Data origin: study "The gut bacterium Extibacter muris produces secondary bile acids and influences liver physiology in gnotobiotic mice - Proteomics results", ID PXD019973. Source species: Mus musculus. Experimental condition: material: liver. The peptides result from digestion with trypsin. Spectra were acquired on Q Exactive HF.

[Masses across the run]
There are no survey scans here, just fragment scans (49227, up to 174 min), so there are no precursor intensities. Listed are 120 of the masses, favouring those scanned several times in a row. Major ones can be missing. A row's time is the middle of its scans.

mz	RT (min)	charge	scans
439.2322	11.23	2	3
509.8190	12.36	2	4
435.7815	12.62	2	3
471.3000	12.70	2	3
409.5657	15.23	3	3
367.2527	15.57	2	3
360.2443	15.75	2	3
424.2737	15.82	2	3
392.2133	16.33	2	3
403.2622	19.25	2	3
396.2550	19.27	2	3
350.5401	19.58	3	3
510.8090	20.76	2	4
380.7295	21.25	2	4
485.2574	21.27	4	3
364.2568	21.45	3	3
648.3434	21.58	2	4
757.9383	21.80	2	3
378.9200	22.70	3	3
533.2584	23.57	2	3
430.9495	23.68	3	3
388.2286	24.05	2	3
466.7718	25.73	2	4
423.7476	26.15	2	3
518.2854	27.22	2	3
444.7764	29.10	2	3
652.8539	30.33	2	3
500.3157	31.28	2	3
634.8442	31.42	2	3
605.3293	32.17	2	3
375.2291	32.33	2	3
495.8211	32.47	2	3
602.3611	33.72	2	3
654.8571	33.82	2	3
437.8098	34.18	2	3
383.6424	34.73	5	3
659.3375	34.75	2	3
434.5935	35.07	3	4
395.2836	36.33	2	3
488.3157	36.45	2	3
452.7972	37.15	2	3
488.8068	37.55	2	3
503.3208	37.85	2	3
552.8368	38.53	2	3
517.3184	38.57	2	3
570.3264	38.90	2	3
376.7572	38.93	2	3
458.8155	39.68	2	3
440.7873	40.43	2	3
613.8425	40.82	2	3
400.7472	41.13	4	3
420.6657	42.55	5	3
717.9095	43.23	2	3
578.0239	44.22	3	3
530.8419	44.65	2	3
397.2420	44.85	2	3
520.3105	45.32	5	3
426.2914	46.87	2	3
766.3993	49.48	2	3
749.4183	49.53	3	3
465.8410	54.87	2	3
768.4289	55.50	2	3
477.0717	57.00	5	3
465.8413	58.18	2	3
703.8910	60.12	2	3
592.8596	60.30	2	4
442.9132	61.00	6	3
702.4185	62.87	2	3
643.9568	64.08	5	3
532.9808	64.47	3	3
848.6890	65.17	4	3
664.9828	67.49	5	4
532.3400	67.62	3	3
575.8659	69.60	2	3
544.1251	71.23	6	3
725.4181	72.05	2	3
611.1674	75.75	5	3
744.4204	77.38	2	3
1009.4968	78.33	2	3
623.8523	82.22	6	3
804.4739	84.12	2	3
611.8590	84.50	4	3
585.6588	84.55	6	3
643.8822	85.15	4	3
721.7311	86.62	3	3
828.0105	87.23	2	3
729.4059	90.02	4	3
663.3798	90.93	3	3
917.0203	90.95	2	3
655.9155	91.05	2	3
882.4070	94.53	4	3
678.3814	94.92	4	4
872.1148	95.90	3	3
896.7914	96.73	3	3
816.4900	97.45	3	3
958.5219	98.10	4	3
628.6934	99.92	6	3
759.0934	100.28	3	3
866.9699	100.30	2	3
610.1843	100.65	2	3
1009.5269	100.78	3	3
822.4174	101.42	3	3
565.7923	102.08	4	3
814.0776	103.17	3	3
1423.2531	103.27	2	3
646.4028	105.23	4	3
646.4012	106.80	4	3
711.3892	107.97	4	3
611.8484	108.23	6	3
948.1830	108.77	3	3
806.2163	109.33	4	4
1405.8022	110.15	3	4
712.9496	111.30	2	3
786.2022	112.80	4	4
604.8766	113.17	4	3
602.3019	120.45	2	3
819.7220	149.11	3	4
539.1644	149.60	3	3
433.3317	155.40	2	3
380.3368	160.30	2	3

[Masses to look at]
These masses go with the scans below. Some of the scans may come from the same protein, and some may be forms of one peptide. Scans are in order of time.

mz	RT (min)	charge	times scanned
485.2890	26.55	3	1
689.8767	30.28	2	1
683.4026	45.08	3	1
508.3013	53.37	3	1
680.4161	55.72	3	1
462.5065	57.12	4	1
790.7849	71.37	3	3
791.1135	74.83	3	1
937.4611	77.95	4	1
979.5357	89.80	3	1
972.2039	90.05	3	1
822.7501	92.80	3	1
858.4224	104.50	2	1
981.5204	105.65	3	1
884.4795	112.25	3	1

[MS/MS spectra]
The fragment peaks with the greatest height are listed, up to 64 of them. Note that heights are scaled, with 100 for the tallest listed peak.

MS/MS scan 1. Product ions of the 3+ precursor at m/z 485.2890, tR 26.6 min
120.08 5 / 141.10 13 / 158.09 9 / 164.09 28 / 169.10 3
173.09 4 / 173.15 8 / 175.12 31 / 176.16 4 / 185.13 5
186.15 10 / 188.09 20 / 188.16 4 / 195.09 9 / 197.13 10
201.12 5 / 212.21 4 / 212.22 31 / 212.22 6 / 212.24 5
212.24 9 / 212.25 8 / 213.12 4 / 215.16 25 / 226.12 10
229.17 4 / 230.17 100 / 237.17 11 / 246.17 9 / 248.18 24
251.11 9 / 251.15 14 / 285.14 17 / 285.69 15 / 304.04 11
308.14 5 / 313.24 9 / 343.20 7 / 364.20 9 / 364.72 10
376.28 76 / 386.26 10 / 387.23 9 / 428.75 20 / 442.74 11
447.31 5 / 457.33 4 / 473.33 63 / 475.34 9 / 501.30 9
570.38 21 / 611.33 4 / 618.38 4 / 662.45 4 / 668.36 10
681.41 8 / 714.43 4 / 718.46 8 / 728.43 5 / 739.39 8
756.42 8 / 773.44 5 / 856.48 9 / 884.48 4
Ranking: {"(+229.16)-RDPSAQPPK(+229.16)": "99%"}
Source protein: Zinc finger CCCH domain-containing protein 18 (Zc3h18, Q0P678)
Peak assignments:
120.08 5 [?] / 141.10 13 [?] / 158.09 9 [?] / 164.09 28 [?] / 169.10 3 [?]
173.09 4 [?] / 173.15 8 [?] / 175.12 31 [?] / 176.16 4 [?] / 185.13 5 [?]
186.15 10 [?] / 188.09 20 [?] / 188.16 4 [?] / 195.09 9 [?] / 197.13 10 [?]
201.12 5 [?] / 212.21 4 [?] / 212.22 31 [?] / 212.22 6 [?] / 212.24 5 [?]
212.24 9 [?] / 212.25 8 [?] / 213.12 4 [?] / 215.16 25 [?] / 226.12 10 [?]
229.17 4 [?] / 230.17 100 [whole tag] / 237.17 11 [y2++] / 246.17 9 [?] / 248.18 24 [?]
251.11 9 [?] / 251.15 14 [b2++] / 285.14 17 [?] / 285.69 15 [y3++] / 304.04 11 [?]
308.14 5 [?] / 313.24 9 [?] / 343.20 7 [b4++] / 364.20 9 [?] / 364.72 10 [?]
376.28 76 [y1] / 386.26 10 [?] / 387.23 9 [?] / 428.75 20 [?] / 442.74 11 [b6++]
447.31 5 [?] / 457.33 4 [?] / 473.33 63 [y2] / 475.34 9 [?] / 501.30 9 [b2]
570.38 21 [y3] / 611.33 4 [?] / 618.38 4 [?] / 662.45 4 [?] / 668.36 10 [b4-NH3]
681.41 8 [y4-NH3] / 714.43 4 [?] / 718.46 8 [?] / 728.43 5 [a5] / 739.39 8 [b5-NH3]
756.42 8 [b5] / 773.44 5 [?] / 856.48 9 [a6] / 884.48 4 [b6]

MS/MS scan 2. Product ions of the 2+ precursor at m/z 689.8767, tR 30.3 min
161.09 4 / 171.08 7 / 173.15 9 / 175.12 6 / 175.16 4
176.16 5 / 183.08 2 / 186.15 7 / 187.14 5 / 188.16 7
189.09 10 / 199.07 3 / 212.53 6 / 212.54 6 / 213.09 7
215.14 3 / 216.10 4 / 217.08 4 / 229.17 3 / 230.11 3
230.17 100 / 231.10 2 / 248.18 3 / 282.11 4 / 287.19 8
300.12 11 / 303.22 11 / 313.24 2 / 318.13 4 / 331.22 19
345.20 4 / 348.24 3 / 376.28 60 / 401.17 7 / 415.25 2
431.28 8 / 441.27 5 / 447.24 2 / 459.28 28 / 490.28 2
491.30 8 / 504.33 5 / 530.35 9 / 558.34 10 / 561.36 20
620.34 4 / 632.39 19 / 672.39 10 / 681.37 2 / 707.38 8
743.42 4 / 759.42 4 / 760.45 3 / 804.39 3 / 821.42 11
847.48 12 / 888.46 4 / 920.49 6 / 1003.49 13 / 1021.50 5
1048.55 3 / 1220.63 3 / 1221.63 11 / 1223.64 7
Ranking: {"(+229.16)-TQVNSEDK(+229.16)": "90%"}
Source protein: Large ribosomal subunit protein eL8 (Rpl7a, P12970)
Peak assignments:
161.09 4 [?] / 171.08 7 [?] / 173.15 9 [?] / 175.12 6 [?] / 175.16 4 [?]
176.16 5 [?] / 183.08 2 [?] / 186.15 7 [?] / 187.14 5 [?] / 188.16 7 [?]
189.09 10 [?] / 199.07 3 [?] / 212.53 6 [?] / 212.54 6 [?] / 213.09 7 [?]
215.14 3 [?] / 216.10 4 [?] / 217.08 4 [?] / 229.17 3 [?] / 230.11 3 [?]
230.17 100 [whole tag] / 231.10 2 [?] / 248.18 3 [?] / 282.11 4 [?] / 287.19 8 [?]
300.12 11 [?] / 303.22 11 [a1] / 313.24 2 [?] / 318.13 4 [?] / 331.22 19 [b1]
345.20 4 [?] / 348.24 3 [?] / 376.28 60 [y1] / 401.17 7 [?] / 415.25 2 [?]
431.28 8 [a2] / 441.27 5 [b2-H2O] / 447.24 2 [?] / 459.28 28 [b2] / 490.28 2 [?]
491.30 8 [y2] / 504.33 5 [?] / 530.35 9 [a3] / 558.34 10 [b3] / 561.36 20 [?]
620.34 4 [y3] / 632.39 19 [?] / 672.39 10 [b4] / 681.37 2 [p-NH3++] / 707.38 8 [y4]
743.42 4 [?] / 759.42 4 [b5] / 760.45 3 [?] / 804.39 3 [y5-NH3] / 821.42 11 [y5]
847.48 12 [?] / 888.46 4 [b6] / 920.49 6 [y6] / 1003.49 13 [b7] / 1021.50 5 [?]
1048.55 3 [y7] / 1220.63 3 [?] / 1221.63 11 [?] / 1223.64 7 [?]

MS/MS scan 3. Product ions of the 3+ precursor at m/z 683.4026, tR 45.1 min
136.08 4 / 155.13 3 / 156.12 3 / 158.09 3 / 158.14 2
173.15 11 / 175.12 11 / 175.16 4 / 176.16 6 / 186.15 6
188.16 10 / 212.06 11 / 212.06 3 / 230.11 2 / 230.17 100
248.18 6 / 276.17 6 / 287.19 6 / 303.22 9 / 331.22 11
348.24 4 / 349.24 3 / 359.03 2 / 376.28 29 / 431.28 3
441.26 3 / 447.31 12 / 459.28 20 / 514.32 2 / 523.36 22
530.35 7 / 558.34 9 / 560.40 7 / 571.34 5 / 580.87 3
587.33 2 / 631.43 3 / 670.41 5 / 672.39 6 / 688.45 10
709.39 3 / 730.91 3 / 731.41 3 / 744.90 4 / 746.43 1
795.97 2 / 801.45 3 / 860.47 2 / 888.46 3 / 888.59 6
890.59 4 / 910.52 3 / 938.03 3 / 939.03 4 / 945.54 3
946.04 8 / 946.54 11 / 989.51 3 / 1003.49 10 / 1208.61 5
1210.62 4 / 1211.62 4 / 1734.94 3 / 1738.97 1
Compared with scan 2, this peptide measures about 669.45 Da heavier. Shared peaks include that scan's b1, b2, b3, b4, b6, b7 and y1.
Ranking: {"(+229.16)-TQVNSEDK(+229.16)GALAK(+229.16)": "99%"}
Source protein: Large ribosomal subunit protein eL8 (Rpl7a, P12970)
Peak assignments:
136.08 4 [?] / 155.13 3 [?] / 156.12 3 [?] / 158.09 3 [?] / 158.14 2 [?]
173.15 11 [?] / 175.12 11 [?] / 175.16 4 [?] / 176.16 6 [?] / 186.15 6 [?]
188.16 10 [?] / 212.06 11 [?] / 212.06 3 [?] / 230.11 2 [?] / 230.17 100 [whole tag]
248.18 6 [?] / 276.17 6 [?] / 287.19 6 [?] / 303.22 9 [a1] / 331.22 11 [b1]
348.24 4 [?] / 349.24 3 [?] / 359.03 2 [?] / 376.28 29 [y1] / 431.28 3 [a2]
441.26 3 [b2-H2O] / 447.31 12 [y2] / 459.28 20 [b2] / 514.32 2 [?] / 523.36 22 [y6++]
530.35 7 [a3] / 558.34 9 [b3] / 560.40 7 [y3] / 571.34 5 [?] / 580.87 3 [y7++]
587.33 2 [?] / 631.43 3 [y4] / 670.41 5 [?] / 672.39 6 [b4] / 688.45 10 [y5]
709.39 3 [b9++] / 730.91 3 [?] / 731.41 3 [?] / 744.90 4 [b10++] / 746.43 1 [?]
795.97 2 [?] / 801.45 3 [b11++] / 860.47 2 [a6] / 888.46 3 [b6] / 888.59 6 [?]
890.59 4 [?] / 910.52 3 [?] / 938.03 3 [?] / 939.03 4 [?] / 945.54 3 [?]
946.04 8 [?] / 946.54 11 [?] / 989.51 3 [?] / 1003.49 10 [b7] / 1208.61 5 [?]
1210.62 4 [?] / 1211.62 4 [?] / 1734.94 3 [?] / 1738.97 1 [?]

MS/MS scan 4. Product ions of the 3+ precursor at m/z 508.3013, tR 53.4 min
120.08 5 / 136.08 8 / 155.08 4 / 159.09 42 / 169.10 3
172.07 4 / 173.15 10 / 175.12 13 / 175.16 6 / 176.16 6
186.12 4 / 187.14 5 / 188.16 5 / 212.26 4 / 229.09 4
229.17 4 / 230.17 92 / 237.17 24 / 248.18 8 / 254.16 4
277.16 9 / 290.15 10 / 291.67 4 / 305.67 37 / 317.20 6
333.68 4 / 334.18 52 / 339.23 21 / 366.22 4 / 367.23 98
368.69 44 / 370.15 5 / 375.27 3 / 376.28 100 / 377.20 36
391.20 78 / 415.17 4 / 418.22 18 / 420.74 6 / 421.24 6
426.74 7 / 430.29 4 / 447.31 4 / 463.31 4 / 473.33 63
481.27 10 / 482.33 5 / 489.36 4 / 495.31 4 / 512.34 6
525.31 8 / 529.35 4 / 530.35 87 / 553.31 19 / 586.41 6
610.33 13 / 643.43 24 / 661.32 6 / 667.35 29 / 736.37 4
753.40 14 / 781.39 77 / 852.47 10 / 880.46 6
Ranking: {"(+229.16)-HWGGNVLGPK(+229.16)": "99%"}
Source protein: Large ribosomal subunit protein eL8 (Rpl7a, P12970)
Peak assignments:
120.08 5 [?] / 136.08 8 [?] / 155.08 4 [GP internal] / 159.09 42 [immonium W] / 169.10 3 [?]
172.07 4 [GN internal] / 173.15 10 [?] / 175.12 13 [?] / 175.16 6 [?] / 176.16 6 [?]
186.12 4 [?] / 187.14 5 [?] / 188.16 5 [?] / 212.26 4 [?] / 229.09 4 [GGN internal]
229.17 4 [?] / 230.17 92 [whole tag] / 237.17 24 [y2++] / 248.18 8 [?] / 254.16 4 [?]
277.16 9 [b2++] / 290.15 10 [?] / 291.67 4 [?] / 305.67 37 [b3++] / 317.20 6 [?]
333.68 4 [?] / 334.18 52 [b4++] / 339.23 21 [a1] / 366.22 4 [?] / 367.23 98 [b1]
368.69 44 [?] / 370.15 5 [?] / 375.27 3 [?] / 376.28 100 [y1] / 377.20 36 [?]
391.20 78 [b5++] / 415.17 4 [WGGN internal] / 418.22 18 [?] / 420.74 6 [?] / 421.24 6 [?]
426.74 7 [?] / 430.29 4 [?] / 447.31 4 [?] / 463.31 4 [?] / 473.33 63 [y2]
481.27 10 [?] / 482.33 5 [?] / 489.36 4 [?] / 495.31 4 [?] / 512.34 6 [y3-H2O]
525.31 8 [a2] / 529.35 4 [?] / 530.35 87 [y3] / 553.31 19 [b2] / 586.41 6 [?]
610.33 13 [b3] / 643.43 24 [y4] / 661.32 6 [?] / 667.35 29 [b4] / 736.37 4 [?]
753.40 14 [a5] / 781.39 77 [b5] / 852.47 10 [a6] / 880.46 6 [b6]

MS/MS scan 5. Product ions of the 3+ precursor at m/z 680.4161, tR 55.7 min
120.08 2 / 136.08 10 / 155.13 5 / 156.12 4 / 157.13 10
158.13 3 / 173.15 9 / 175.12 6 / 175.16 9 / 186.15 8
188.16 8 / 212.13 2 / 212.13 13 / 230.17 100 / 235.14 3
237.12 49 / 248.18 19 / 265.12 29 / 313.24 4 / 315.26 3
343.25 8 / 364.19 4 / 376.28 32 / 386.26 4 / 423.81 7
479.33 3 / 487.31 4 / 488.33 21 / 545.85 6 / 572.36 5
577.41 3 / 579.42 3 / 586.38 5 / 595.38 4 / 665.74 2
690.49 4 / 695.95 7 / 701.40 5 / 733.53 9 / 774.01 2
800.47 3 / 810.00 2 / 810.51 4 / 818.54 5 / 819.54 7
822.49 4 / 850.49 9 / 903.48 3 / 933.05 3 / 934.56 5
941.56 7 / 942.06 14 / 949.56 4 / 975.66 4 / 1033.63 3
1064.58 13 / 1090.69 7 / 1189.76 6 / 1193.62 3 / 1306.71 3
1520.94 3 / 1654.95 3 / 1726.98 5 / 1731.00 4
Ranking: {"TYVEK(+229.16)VDELK(+229.16)K(+229.16)": "99%"}
Source protein: Acyl-CoA-binding protein (Dbi, P31786)
Peak assignments:
120.08 2 [?] / 136.08 10 [immonium Y] / 155.13 5 [?] / 156.12 4 [?] / 157.13 10 [?]
158.13 3 [?] / 173.15 9 [?] / 175.12 6 [?] / 175.16 9 [?] / 186.15 8 [?]
188.16 8 [?] / 212.13 2 [?] / 212.13 13 [?] / 230.17 100 [whole tag] / 235.14 3 [?]
237.12 49 [a2] / 248.18 19 [?] / 265.12 29 [b2] / 313.24 4 [?] / 315.26 3 [?]
343.25 8 [?] / 364.19 4 [b3] / 376.28 32 [y1] / 386.26 4 [?] / 423.81 7 [y3++]
479.33 3 [y4-H2O++] / 487.31 4 [EK(+229.16) internal] / 488.33 21 [y4++] / 545.85 6 [y5++] / 572.36 5 [K(+229.16)VD internal]
577.41 3 [?] / 579.42 3 [?] / 586.38 5 [y6-H2O++] / 595.38 4 [y6++] / 665.74 2 [?]
690.49 4 [?] / 695.95 7 [?] / 701.40 5 [EK(+229.16)VD internal] / 733.53 9 [y2] / 774.01 2 [y7++]
800.47 3 [?] / 810.00 2 [?] / 810.51 4 [?] / 818.54 5 [?] / 819.54 7 [?]
822.49 4 [a5] / 850.49 9 [b5] / 903.48 3 [?] / 933.05 3 [?] / 934.56 5 [?]
941.56 7 [?] / 942.06 14 [?] / 949.56 4 [b6] / 975.66 4 [y4] / 1033.63 3 [?]
1064.58 13 [b7] / 1090.69 7 [y5] / 1189.76 6 [y6] / 1193.62 3 [b8] / 1306.71 3 [b9]
1520.94 3 [?] / 1654.95 3 [?] / 1726.98 5 [?] / 1731.00 4 [?]

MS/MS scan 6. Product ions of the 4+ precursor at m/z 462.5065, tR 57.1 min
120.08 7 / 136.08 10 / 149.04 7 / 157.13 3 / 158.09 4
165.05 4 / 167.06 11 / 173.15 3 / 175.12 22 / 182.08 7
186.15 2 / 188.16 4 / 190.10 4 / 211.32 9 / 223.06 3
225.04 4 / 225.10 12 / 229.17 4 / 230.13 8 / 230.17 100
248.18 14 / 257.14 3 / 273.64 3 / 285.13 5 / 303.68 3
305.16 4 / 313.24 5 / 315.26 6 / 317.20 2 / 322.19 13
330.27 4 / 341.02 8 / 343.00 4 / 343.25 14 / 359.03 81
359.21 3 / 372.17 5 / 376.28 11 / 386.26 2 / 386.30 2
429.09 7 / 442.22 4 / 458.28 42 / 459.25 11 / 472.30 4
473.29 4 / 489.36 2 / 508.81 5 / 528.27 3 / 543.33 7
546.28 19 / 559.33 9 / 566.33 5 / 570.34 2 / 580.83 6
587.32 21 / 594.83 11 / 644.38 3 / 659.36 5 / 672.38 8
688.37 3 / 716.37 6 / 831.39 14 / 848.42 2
Ranking: {"(+229.16)-LDEEDK(+229.16)LSHFR": "99%"}
Source protein: Kynureninase (Kynu, Q9CXF0)
Peak assignments:
120.08 7 [immonium F] / 136.08 10 [?] / 149.04 7 [?] / 157.13 3 [?] / 158.09 4 [y1-NH3]
165.05 4 [?] / 167.06 11 [?] / 173.15 3 [?] / 175.12 22 [y1] / 182.08 7 [?]
186.15 2 [?] / 188.16 4 [?] / 190.10 4 [?] / 211.32 9 [?] / 223.06 3 [?]
225.04 4 [?] / 225.10 12 [?] / 229.17 4 [?] / 230.13 8 [y3++] / 230.17 100 [whole tag]
248.18 14 [?] / 257.14 3 [?] / 273.64 3 [y4++] / 285.13 5 [?] / 303.68 3 [?]
305.16 4 [y2-NH3] / 313.24 5 [?] / 315.26 6 [a1] / 317.20 2 [?] / 322.19 13 [y2]
330.27 4 [?] / 341.02 8 [?] / 343.00 4 [?] / 343.25 14 [b1] / 359.03 81 [?]
359.21 3 [?] / 372.17 5 [SHF internal] / 376.28 11 [?] / 386.26 2 [?] / 386.30 2 [?]
429.09 7 [?] / 442.22 4 [y3-NH3] / 458.28 42 [b2] / 459.25 11 [y3] / 472.30 4 [?]
473.29 4 [?] / 489.36 2 [?] / 508.81 5 [y6++] / 528.27 3 [y4-H2O] / 543.33 7 [?]
546.28 19 [y4] / 559.33 9 [a3] / 566.33 5 [y7++] / 570.34 2 [?] / 580.83 6 [?]
587.32 21 [b3] / 594.83 11 [b6++] / 644.38 3 [?] / 659.36 5 [y5] / 672.38 8 [?]
688.37 3 [a4] / 716.37 6 [b4] / 831.39 14 [b5] / 848.42 2 [?]

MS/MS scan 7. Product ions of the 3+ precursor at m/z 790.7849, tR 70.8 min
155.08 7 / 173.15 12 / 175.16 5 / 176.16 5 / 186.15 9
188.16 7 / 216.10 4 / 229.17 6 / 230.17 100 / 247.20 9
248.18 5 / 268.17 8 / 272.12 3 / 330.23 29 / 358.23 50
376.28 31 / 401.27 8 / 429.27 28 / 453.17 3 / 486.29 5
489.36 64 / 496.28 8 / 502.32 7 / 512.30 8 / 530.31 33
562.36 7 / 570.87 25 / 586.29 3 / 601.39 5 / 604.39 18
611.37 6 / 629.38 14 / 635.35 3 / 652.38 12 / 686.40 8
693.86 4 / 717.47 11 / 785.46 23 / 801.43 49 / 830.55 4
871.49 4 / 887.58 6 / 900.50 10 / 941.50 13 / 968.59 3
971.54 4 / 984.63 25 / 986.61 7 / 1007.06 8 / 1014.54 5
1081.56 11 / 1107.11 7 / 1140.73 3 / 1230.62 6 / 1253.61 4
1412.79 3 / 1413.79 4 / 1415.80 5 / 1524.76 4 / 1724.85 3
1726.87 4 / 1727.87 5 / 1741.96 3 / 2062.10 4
Ranking: {"(+229.16)-QATVGDVNTDRPGLLDLK(+229.16)": "99%"}
Source protein: Acyl-CoA-binding protein (Dbi, P31786)
Peak assignments:
155.08 7 [PG internal] / 173.15 12 [?] / 175.16 5 [?] / 176.16 5 [?] / 186.15 9 [?]
188.16 7 [?] / 216.10 4 [NT internal] / 229.17 6 [?] / 230.17 100 [whole tag] / 247.20 9 [?]
248.18 5 [?] / 268.17 8 [PGL internal] / 272.12 3 [VGD internal] / 330.23 29 [a1] / 358.23 50 [b1]
376.28 31 [y1] / 401.27 8 [a2] / 429.27 28 [b2] / 453.17 3 [?] / 486.29 5 [?]
489.36 64 [y2] / 496.28 8 [PGLLD internal] / 502.32 7 [a3] / 512.30 8 [b3-H2O] / 530.31 33 [b3]
562.36 7 [y8-NH3++] / 570.87 25 [y8++] / 586.29 3 [?] / 601.39 5 [a4] / 604.39 18 [y3]
611.37 6 [b4-H2O] / 629.38 14 [b4] / 635.35 3 [?] / 652.38 12 [?] / 686.40 8 [b5]
693.86 4 [b11++] / 717.47 11 [y4] / 785.46 23 [y12++] / 801.43 49 [b6] / 830.55 4 [y5]
871.49 4 [y14++] / 887.58 6 [y6] / 900.50 10 [b7] / 941.50 13 [b16++] / 968.59 3 [?]
971.54 4 [y16++] / 984.63 25 [y7] / 986.61 7 [?] / 1007.06 8 [y17++] / 1014.54 5 [b8]
1081.56 11 [?] / 1107.11 7 [?] / 1140.73 3 [y8] / 1230.62 6 [b10] / 1253.61 4 [?]
1412.79 3 [?] / 1413.79 4 [?] / 1415.80 5 [?] / 1524.76 4 [?] / 1724.85 3 [?]
1726.87 4 [?] / 1727.87 5 [?] / 1741.96 3 [y14] / 2062.10 4 [?]

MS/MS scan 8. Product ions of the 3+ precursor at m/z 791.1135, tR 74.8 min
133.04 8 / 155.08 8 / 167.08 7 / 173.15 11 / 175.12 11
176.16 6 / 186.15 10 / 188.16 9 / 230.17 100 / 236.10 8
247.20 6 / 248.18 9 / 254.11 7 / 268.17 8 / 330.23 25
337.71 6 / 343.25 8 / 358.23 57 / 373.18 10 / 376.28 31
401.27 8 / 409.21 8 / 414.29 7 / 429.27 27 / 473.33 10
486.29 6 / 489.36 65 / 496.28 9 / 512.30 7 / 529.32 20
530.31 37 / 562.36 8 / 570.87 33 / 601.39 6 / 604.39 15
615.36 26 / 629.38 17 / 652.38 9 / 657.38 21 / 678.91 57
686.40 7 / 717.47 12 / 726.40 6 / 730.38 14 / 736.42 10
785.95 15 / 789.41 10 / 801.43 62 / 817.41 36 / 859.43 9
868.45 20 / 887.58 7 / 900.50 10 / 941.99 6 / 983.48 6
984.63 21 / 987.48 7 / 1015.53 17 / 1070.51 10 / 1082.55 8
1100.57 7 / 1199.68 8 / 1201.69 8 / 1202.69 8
Against scan 7, this peptide measures about 0.99 Da heavier. Recurring here: scan 7's b7, y1, y2, y3, y4, y6, y7 and y8++. Shifted by that mass, divided by the ion's charge: that scan's b8 to 1015.53, b16++ to 941.99, y12++ to 785.95.
Ranking: {"(+229.16)-QATVGDVN(+0.98)TDRPGLLDLK(+229.16)": "99%"}
Source protein: Acyl-CoA-binding protein (Dbi, P31786)
Peak assignments:
133.04 8 [?] / 155.08 8 [PG internal] / 167.08 7 [?] / 173.15 11 [?] / 175.12 11 [?]
176.16 6 [?] / 186.15 10 [?] / 188.16 9 [?] / 230.17 100 [whole tag] / 236.10 8 [?]
247.20 6 [?] / 248.18 9 [?] / 254.11 7 [?] / 268.17 8 [PGL internal] / 330.23 25 [a1]
337.71 6 [?] / 343.25 8 [?] / 358.23 57 [b1] / 373.18 10 [TDR internal] / 376.28 31 [y1]
401.27 8 [a2] / 409.21 8 [?] / 414.29 7 [?] / 429.27 27 [b2] / 473.33 10 [?]
486.29 6 [?] / 489.36 65 [y2] / 496.28 9 [PGLLD internal] / 512.30 7 [b3-H2O] / 529.32 20 [?]
530.31 37 [b3] / 562.36 8 [y8-NH3++] / 570.87 33 [y8++] / 601.39 6 [a4] / 604.39 15 [y3]
615.36 26 [?] / 629.38 17 [b4] / 652.38 9 [?] / 657.38 21 [?] / 678.91 57 [y10++]
686.40 7 [b5] / 717.47 12 [y4] / 726.40 6 [?] / 730.38 14 [?] / 736.42 10 [y11++]
785.95 15 [y12++] / 789.41 10 [?] / 801.43 62 [b6] / 817.41 36 [?] / 859.43 9 [?]
868.45 20 [?] / 887.58 7 [y6] / 900.50 10 [b7] / 941.99 6 [b16++] / 983.48 6 [?]
984.63 21 [y7] / 987.48 7 [?] / 1015.53 17 [b8] / 1070.51 10 [?] / 1082.55 8 [?]
1100.57 7 [?] / 1199.68 8 [?] / 1201.69 8 [?] / 1202.69 8 [?]

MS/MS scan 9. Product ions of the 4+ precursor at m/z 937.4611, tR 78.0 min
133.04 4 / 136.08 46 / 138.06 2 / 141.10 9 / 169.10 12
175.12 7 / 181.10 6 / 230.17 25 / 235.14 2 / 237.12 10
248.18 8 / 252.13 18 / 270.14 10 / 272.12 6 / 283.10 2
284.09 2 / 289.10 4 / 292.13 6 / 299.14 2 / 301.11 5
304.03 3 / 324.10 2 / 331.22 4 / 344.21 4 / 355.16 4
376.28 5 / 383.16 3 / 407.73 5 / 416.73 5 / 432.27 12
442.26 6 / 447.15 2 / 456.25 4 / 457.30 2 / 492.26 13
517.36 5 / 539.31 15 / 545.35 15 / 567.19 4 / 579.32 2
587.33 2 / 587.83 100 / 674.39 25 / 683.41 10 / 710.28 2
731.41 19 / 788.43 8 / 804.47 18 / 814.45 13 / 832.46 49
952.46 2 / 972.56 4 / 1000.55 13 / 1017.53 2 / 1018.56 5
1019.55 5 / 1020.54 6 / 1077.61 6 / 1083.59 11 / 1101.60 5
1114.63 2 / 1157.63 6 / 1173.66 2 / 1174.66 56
Ranking: {"(+229.16)-TTLEGTP(+15.99)ATYQGDVYYC(+57.02)AGYDPPMK(+229.16)PYGR selected as M+1": "90%"}
Source protein: Heme-binding protein 1 (Hebp1, Q9R257)
Peak assignments:
133.04 4 [immonium C(cam)] / 136.08 46 [immonium Y] / 138.06 2 [?] / 141.10 9 [?] / 169.10 12 [?]
175.12 7 [y1] / 181.10 6 [?] / 230.17 25 [whole tag] / 235.14 2 [?] / 237.12 10 [?]
248.18 8 [?] / 252.13 18 [?] / 270.14 10 [?] / 272.12 6 [GTP(+15.99) internal] / 283.10 2 [?]
284.09 2 [?] / 289.10 4 [C(+57.02)AG internal] / 292.13 6 [YQ internal] / 299.14 2 [?] / 301.11 5 [QGD internal]
304.03 3 [?] / 324.10 2 [YC(+57.02) internal] / 331.22 4 [b1] / 344.21 4 [?] / 355.16 4 [?]
376.28 5 [?] / 383.16 3 [?] / 407.73 5 [?] / 416.73 5 [?] / 432.27 12 [b2]
442.26 6 [?] / 447.15 2 [?] / 456.25 4 [?] / 457.30 2 [?] / 492.26 13 [y4]
517.36 5 [a3] / 539.31 15 [y7++] / 545.35 15 [b3] / 567.19 4 [?] / 579.32 2 [y8-NH3++]
587.33 2 [?] / 587.83 100 [y8++] / 674.39 25 [b4] / 683.41 10 [PPMK(+229.16) internal] / 710.28 2 [?]
731.41 19 [b5] / 788.43 8 [?] / 804.47 18 [a6] / 814.45 13 [b6-H2O] / 832.46 49 [b6]
952.46 2 [y14++] / 972.56 4 [?] / 1000.55 13 [?] / 1017.53 2 [?] / 1018.56 5 [?]
1019.55 5 [?] / 1020.54 6 [?] / 1077.61 6 [y7] / 1083.59 11 [?] / 1101.60 5 [?]
1114.63 2 [?] / 1157.63 6 [y8-NH3] / 1173.66 2 [?] / 1174.66 56 [y8]

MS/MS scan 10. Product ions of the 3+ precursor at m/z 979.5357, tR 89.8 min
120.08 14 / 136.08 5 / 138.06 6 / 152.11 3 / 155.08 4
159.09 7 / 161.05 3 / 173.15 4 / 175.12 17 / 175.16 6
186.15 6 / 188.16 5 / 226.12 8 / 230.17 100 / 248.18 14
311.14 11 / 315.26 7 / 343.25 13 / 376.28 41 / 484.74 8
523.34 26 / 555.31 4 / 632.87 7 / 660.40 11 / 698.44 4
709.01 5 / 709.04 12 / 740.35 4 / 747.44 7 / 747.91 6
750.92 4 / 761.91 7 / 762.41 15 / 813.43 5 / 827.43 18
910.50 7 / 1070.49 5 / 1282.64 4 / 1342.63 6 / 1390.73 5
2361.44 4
Ranking: {"(+229.16)-LK(+229.16)TQPTDEEMLFIYSHFK(+229.16) with a sodium ion in place of a proton (+21.982 Da); the site is not settled": "90%"}
Source protein: Acyl-CoA-binding protein (Dbi, P31786)
Peak assignments:
120.08 14 [immonium F] / 136.08 5 [immonium Y] / 138.06 6 [?] / 152.11 3 [?] / 155.08 4 [?]
159.09 7 [?] / 161.05 3 [?] / 173.15 4 [?] / 175.12 17 [?] / 175.16 6 [?]
186.15 6 [?] / 188.16 5 [?] / 226.12 8 [?] / 230.17 100 [whole tag] / 248.18 14 [?]
311.14 11 [?] / 315.26 7 [a1] / 343.25 13 [b1] / 376.28 41 [y1] / 484.74 8 [?]
523.34 26 [y2] / 555.31 4 [?] / 632.87 7 [b7++] / 660.40 11 [y3] / 698.44 4 [?]
709.01 5 [?] / 709.04 12 [?] / 740.35 4 [?] / 747.44 7 [y4] / 747.91 6 [?]
750.92 4 [?] / 761.91 7 [b9++] / 762.41 15 [?] / 813.43 5 [?] / 827.43 18 [b10++]
910.50 7 [y5] / 1070.49 5 [?] / 1282.64 4 [?] / 1342.63 6 [?] / 1390.73 5 [?]
2361.44 4 [?]

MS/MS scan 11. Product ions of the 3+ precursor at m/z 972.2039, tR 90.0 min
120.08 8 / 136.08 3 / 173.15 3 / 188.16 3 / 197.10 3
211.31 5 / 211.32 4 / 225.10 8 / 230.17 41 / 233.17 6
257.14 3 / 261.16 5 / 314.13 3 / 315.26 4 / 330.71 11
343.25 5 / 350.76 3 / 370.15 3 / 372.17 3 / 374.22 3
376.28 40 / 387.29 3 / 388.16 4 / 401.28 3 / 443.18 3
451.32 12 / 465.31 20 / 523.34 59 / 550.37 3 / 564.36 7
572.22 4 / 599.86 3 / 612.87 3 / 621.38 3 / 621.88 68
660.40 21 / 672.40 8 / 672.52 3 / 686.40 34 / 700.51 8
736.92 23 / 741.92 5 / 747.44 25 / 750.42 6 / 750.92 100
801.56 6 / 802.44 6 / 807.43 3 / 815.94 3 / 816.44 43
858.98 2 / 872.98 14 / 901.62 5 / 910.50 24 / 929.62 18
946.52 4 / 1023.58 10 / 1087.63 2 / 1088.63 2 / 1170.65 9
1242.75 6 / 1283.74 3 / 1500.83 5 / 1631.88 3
Relative to scan 10, the neutral mass is about 22.00 Da lighter. The peaks in common include scan 10's b1, y1, y2, y3, y4 and y5. Moved by the same mass, divided by the ion's charge: scan 10's b7++ to 621.88, b9++ to 750.92, b10++ to 816.44.
Ranking: {"(+229.16)-LK(+229.16)TQPTDEEMLFIYSHFK(+229.16)": "99%"}
Source protein: Acyl-CoA-binding protein (Dbi, P31786)
Peak assignments:
120.08 8 [immonium F] / 136.08 3 [immonium Y] / 173.15 3 [?] / 188.16 3 [?] / 197.10 3 [SH-CO internal]
211.31 5 [?] / 211.32 4 [?] / 225.10 8 [SH internal] / 230.17 41 [whole tag] / 233.17 6 [LF-CO internal]
257.14 3 [?] / 261.16 5 [LF internal] / 314.13 3 [PTD internal] / 315.26 4 [a1] / 330.71 11 [y3++]
343.25 5 [b1] / 350.76 3 [b2++] / 370.15 3 [YSH-H2O internal] / 372.17 3 [SHF internal] / 374.22 3 [y4++]
376.28 40 [y1] / 387.29 3 [?] / 388.16 4 [YSH internal] / 401.28 3 [b3++] / 443.18 3 [PTDE internal]
451.32 12 [?] / 465.31 20 [b4++] / 523.34 59 [y2] / 550.37 3 [?] / 564.36 7 [b6++]
572.22 4 [PTDEE internal] / 599.86 3 [?] / 612.87 3 [b7-H2O++] / 621.38 3 [?] / 621.88 68 [b7++]
660.40 21 [y3] / 672.40 8 [?] / 672.52 3 [a2] / 686.40 34 [b8++] / 700.51 8 [b2]
736.92 23 [?] / 741.92 5 [b9-H2O++] / 747.44 25 [y4] / 750.42 6 [?] / 750.92 100 [b9++]
801.56 6 [b3] / 802.44 6 [?] / 807.43 3 [b10-H2O++] / 815.94 3 [?] / 816.44 43 [b10++]
858.98 2 [?] / 872.98 14 [b11++] / 901.62 5 [a4] / 910.50 24 [y5] / 929.62 18 [b4]
946.52 4 [b12++] / 1023.58 10 [y6] / 1087.63 2 [?] / 1088.63 2 [?] / 1170.65 9 [y7]
1242.75 6 [b7] / 1283.74 3 [y8] / 1500.83 5 [b9] / 1631.88 3 [b10]

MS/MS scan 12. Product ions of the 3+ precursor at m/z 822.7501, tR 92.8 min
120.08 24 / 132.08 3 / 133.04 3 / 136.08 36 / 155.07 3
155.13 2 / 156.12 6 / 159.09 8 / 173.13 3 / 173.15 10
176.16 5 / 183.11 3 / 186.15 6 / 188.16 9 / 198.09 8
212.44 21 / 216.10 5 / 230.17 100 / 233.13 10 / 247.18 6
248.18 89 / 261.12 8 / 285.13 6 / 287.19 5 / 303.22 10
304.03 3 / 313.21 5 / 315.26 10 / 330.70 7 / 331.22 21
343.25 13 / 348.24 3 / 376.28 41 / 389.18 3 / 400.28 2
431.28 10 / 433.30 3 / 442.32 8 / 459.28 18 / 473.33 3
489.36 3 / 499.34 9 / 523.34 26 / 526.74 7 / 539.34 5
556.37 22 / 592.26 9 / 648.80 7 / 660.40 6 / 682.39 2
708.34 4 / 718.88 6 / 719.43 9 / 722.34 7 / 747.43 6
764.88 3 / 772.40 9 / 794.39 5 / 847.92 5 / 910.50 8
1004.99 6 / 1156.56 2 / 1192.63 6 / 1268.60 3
Ranking: no confident match

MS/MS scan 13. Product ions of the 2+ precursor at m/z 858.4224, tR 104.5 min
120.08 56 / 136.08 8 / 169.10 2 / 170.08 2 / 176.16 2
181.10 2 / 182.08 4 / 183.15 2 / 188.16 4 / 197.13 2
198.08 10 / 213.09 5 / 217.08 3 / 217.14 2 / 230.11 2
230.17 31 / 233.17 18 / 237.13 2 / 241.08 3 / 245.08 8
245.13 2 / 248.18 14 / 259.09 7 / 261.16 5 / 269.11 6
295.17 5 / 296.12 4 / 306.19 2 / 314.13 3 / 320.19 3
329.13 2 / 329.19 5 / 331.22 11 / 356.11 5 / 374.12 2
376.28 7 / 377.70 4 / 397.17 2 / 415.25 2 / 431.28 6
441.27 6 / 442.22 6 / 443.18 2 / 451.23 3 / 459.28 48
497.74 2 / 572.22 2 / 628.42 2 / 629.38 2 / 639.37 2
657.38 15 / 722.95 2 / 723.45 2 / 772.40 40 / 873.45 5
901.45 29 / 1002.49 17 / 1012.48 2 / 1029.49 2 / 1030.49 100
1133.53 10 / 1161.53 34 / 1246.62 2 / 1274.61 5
Ranking: {"(+229.16)-TQPTDEEMLFIY": "99%"}
Source protein: Acyl-CoA-binding protein (Dbi, P31786)
Peak assignments:
120.08 56 [immonium F] / 136.08 8 [immonium Y] / 169.10 2 [?] / 170.08 2 [?] / 176.16 2 [?]
181.10 2 [?] / 182.08 4 [y1] / 183.15 2 [?] / 188.16 4 [?] / 197.13 2 [?]
198.08 10 [?] / 213.09 5 [?] / 217.08 3 [TD internal] / 217.14 2 [ML-CO internal] / 230.11 2 [?]
230.17 31 [whole tag] / 233.17 18 [LF-CO internal] / 237.13 2 [?] / 241.08 3 [EE-H2O internal] / 245.08 8 [DE internal]
245.13 2 [ML internal] / 248.18 14 [?] / 259.09 7 [EE internal] / 261.16 5 [LF internal] / 269.11 6 [?]
295.17 5 [y2] / 296.12 4 [PTD-H2O internal] / 306.19 2 [?] / 314.13 3 [PTD internal] / 320.19 3 [?]
329.13 2 [?] / 329.19 5 [?] / 331.22 11 [b1] / 356.11 5 [DEE-H2O internal] / 374.12 2 [DEE internal]
376.28 7 [?] / 377.70 4 [?] / 397.17 2 [?] / 415.25 2 [?] / 431.28 6 [a2]
441.27 6 [b2-H2O] / 442.22 6 [?] / 443.18 2 [PTDE internal] / 451.23 3 [?] / 459.28 48 [b2]
497.74 2 [?] / 572.22 2 [PTDEE internal] / 628.42 2 [?] / 629.38 2 [a4] / 639.37 2 [b4-H2O]
657.38 15 [b4] / 722.95 2 [?] / 723.45 2 [?] / 772.40 40 [b5] / 873.45 5 [a6]
901.45 29 [b6] / 1002.49 17 [a7] / 1012.48 2 [b7-H2O] / 1029.49 2 [?] / 1030.49 100 [b7]
1133.53 10 [a8] / 1161.53 34 [b8] / 1246.62 2 [a9] / 1274.61 5 [b9]

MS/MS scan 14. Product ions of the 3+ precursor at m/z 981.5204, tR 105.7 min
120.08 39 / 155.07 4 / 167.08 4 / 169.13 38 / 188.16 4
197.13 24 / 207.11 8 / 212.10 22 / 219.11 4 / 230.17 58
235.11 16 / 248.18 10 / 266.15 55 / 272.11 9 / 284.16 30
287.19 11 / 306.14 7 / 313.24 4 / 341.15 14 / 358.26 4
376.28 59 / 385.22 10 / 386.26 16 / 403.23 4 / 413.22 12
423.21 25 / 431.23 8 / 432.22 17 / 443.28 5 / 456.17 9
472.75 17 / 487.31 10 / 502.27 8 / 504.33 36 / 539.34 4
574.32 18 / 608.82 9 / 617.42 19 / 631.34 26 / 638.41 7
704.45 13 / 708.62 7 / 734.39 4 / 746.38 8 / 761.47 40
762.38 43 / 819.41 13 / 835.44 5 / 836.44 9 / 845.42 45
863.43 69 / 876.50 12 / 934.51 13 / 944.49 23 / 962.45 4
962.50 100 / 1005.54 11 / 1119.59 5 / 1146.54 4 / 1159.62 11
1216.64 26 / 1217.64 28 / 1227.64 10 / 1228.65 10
Ranking: {"(+229.16)-GVGMGMTVPVSFALFPNEDGSLQK(+229.16) selected as M+3": "99%"}
Source protein: Heme-binding protein 1 (Hebp1, Q9R257)
Peak assignments:
120.08 39 [immonium F] / 155.07 4 [?] / 167.08 4 [?] / 169.13 38 [VP-CO internal] / 188.16 4 [?]
197.13 24 [VP internal] / 207.11 8 [SF-CO internal] / 212.10 22 [PN internal] / 219.11 4 [FA internal] / 230.17 58 [whole tag]
235.11 16 [SF internal] / 248.18 10 [?] / 266.15 55 [PVS-H2O internal] / 272.11 9 [?] / 284.16 30 [PVS internal]
287.19 11 [b1] / 306.14 7 [SFA internal] / 313.24 4 [?] / 341.15 14 [PNE internal] / 358.26 4 [a2]
376.28 59 [y1] / 385.22 10 [?] / 386.26 16 [b2] / 403.23 4 [?] / 413.22 12 [?]
423.21 25 [?] / 431.23 8 [PVSF internal] / 432.22 17 [?] / 443.28 5 [b3] / 456.17 9 [PNED internal]
472.75 17 [?] / 487.31 10 [y2-NH3] / 502.27 8 [PVSFA internal] / 504.33 36 [y2] / 539.34 4 [?]
574.32 18 [b4] / 608.82 9 [y9++] / 617.42 19 [y3] / 631.34 26 [b5] / 638.41 7 [?]
704.45 13 [y4] / 708.62 7 [?] / 734.39 4 [a6] / 746.38 8 [?] / 761.47 40 [y5]
762.38 43 [b6] / 819.41 13 [?] / 835.44 5 [a7] / 836.44 9 [a7 iso1] / 845.42 45 [b7-H2O]
863.43 69 [b7] / 876.50 12 [y6] / 934.51 13 [a8] / 944.49 23 [b8-H2O] / 962.45 4 [?]
962.50 100 [b8] / 1005.54 11 [y7] / 1119.59 5 [y8] / 1146.54 4 [?] / 1159.62 11 [?]
1216.64 26 [y9] / 1217.64 28 [y9 iso1] / 1227.64 10 [b11-H2O] / 1228.65 10 [b11-H2O iso1]

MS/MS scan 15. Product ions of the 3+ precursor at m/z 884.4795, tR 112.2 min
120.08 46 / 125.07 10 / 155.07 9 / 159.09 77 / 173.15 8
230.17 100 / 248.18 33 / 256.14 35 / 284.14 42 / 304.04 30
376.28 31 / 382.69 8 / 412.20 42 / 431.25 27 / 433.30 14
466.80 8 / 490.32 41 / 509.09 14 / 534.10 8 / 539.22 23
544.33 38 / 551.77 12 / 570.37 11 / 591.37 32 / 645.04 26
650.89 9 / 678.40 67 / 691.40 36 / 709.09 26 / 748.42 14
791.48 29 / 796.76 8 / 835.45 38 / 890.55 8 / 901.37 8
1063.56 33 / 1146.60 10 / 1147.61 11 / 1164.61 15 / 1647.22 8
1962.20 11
Ranking: {"(+229.16)-NSLFGSVETWPWQVLSTGGK(+229.16)": "99%"}
Source protein: Heme-binding protein 1 (Hebp1, Q9R257)
Peak assignments:
120.08 46 [immonium F] / 125.07 10 [?] / 155.07 9 [?] / 159.09 77 [immonium W] / 173.15 8 [?]
230.17 100 [whole tag] / 248.18 33 [?] / 256.14 35 [WP-CO internal] / 284.14 42 [WP internal] / 304.04 30 [?]
376.28 31 [y1] / 382.69 8 [?] / 412.20 42 [PWQ internal] / 431.25 27 [b2] / 433.30 14 [y2]
466.80 8 [?] / 490.32 41 [y3] / 509.09 14 [?] / 534.10 8 [?] / 539.22 23 [?]
544.33 38 [b3] / 551.77 12 [?] / 570.37 11 [?] / 591.37 32 [y4] / 645.04 26 [?]
650.89 9 [?] / 678.40 67 [y5] / 691.40 36 [b4] / 709.09 26 [?] / 748.42 14 [b5]
791.48 29 [y6] / 796.76 8 [?] / 835.45 38 [b6] / 890.55 8 [y7] / 901.37 8 [?]
1063.56 33 [b8] / 1146.60 10 [b9-H2O] / 1147.61 11 [b9-H2O iso1] / 1164.61 15 [b9] / 1647.22 8 [?]
1962.20 11 [?]

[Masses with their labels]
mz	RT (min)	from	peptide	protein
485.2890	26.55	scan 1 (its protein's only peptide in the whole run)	(+229.16)-RDPSAQPPK(+229.16)	Zc3h18 (rests on one peptide)
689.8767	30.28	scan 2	(+229.16)-TQVNSEDK(+229.16)	Rpl7a
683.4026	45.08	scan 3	(+229.16)-TQVNSEDK(+229.16)GALAK(+229.16)	Rpl7a
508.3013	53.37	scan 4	(+229.16)-HWGGNVLGPK(+229.16)	Rpl7a
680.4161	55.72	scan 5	TYVEK(+229.16)VDELK(+229.16)K(+229.16)	Dbi
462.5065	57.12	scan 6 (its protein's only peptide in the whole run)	(+229.16)-LDEEDK(+229.16)LSHFR	Kynu (rests on one peptide)
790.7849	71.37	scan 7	(+229.16)-QATVGDVNTDRPGLLDLK(+229.16)	Dbi
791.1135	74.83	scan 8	(+229.16)-QATVGDVN(+0.98)TDRPGLLDLK(+229.16)	Dbi
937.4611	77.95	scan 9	(+229.16)-TTLEGTP(+15.99)ATYQGDVYYC(+57.02)AGYDPPMK(+229.16)PYGR selected as M+1	Hebp1
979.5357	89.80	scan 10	(+229.16)-LK(+229.16)TQPTDEEMLFIYSHFK(+229.16) plus a sodium ion in place of a proton (+21.982 Da), site not determined	Dbi
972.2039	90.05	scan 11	(+229.16)-LK(+229.16)TQPTDEEMLFIYSHFK(+229.16)	Dbi
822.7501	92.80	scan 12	unlabelled	-
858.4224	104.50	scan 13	(+229.16)-TQPTDEEMLFIY	Dbi
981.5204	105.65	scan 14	(+229.16)-GVGMGMTVPVSFALFPNEDGSLQK(+229.16) selected as M+3	Hebp1
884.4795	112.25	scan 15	(+229.16)-NSLFGSVETWPWQVLSTGGK(+229.16)	Hebp1

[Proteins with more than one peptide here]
- Scans 2, 3 and 4: 3 peptides of Large ribosomal subunit protein eL8 (Rpl7a, P12970). These scans cover residues 205-217 and 236-245 of its 266 residues.
- Scans 5, 7, 8, 10, 11 and 13: 4 peptides of Acyl-CoA-binding protein (Dbi, P31786). These scans cover residues 16-51 and 73-83 of its 87 residues.
- Scans 9, 14 and 15: 3 peptides of Heme-binding protein 1 (Hebp1, Q9R257). These scans cover residues 7-26, 73-96 and 153-181 of its 190 residues.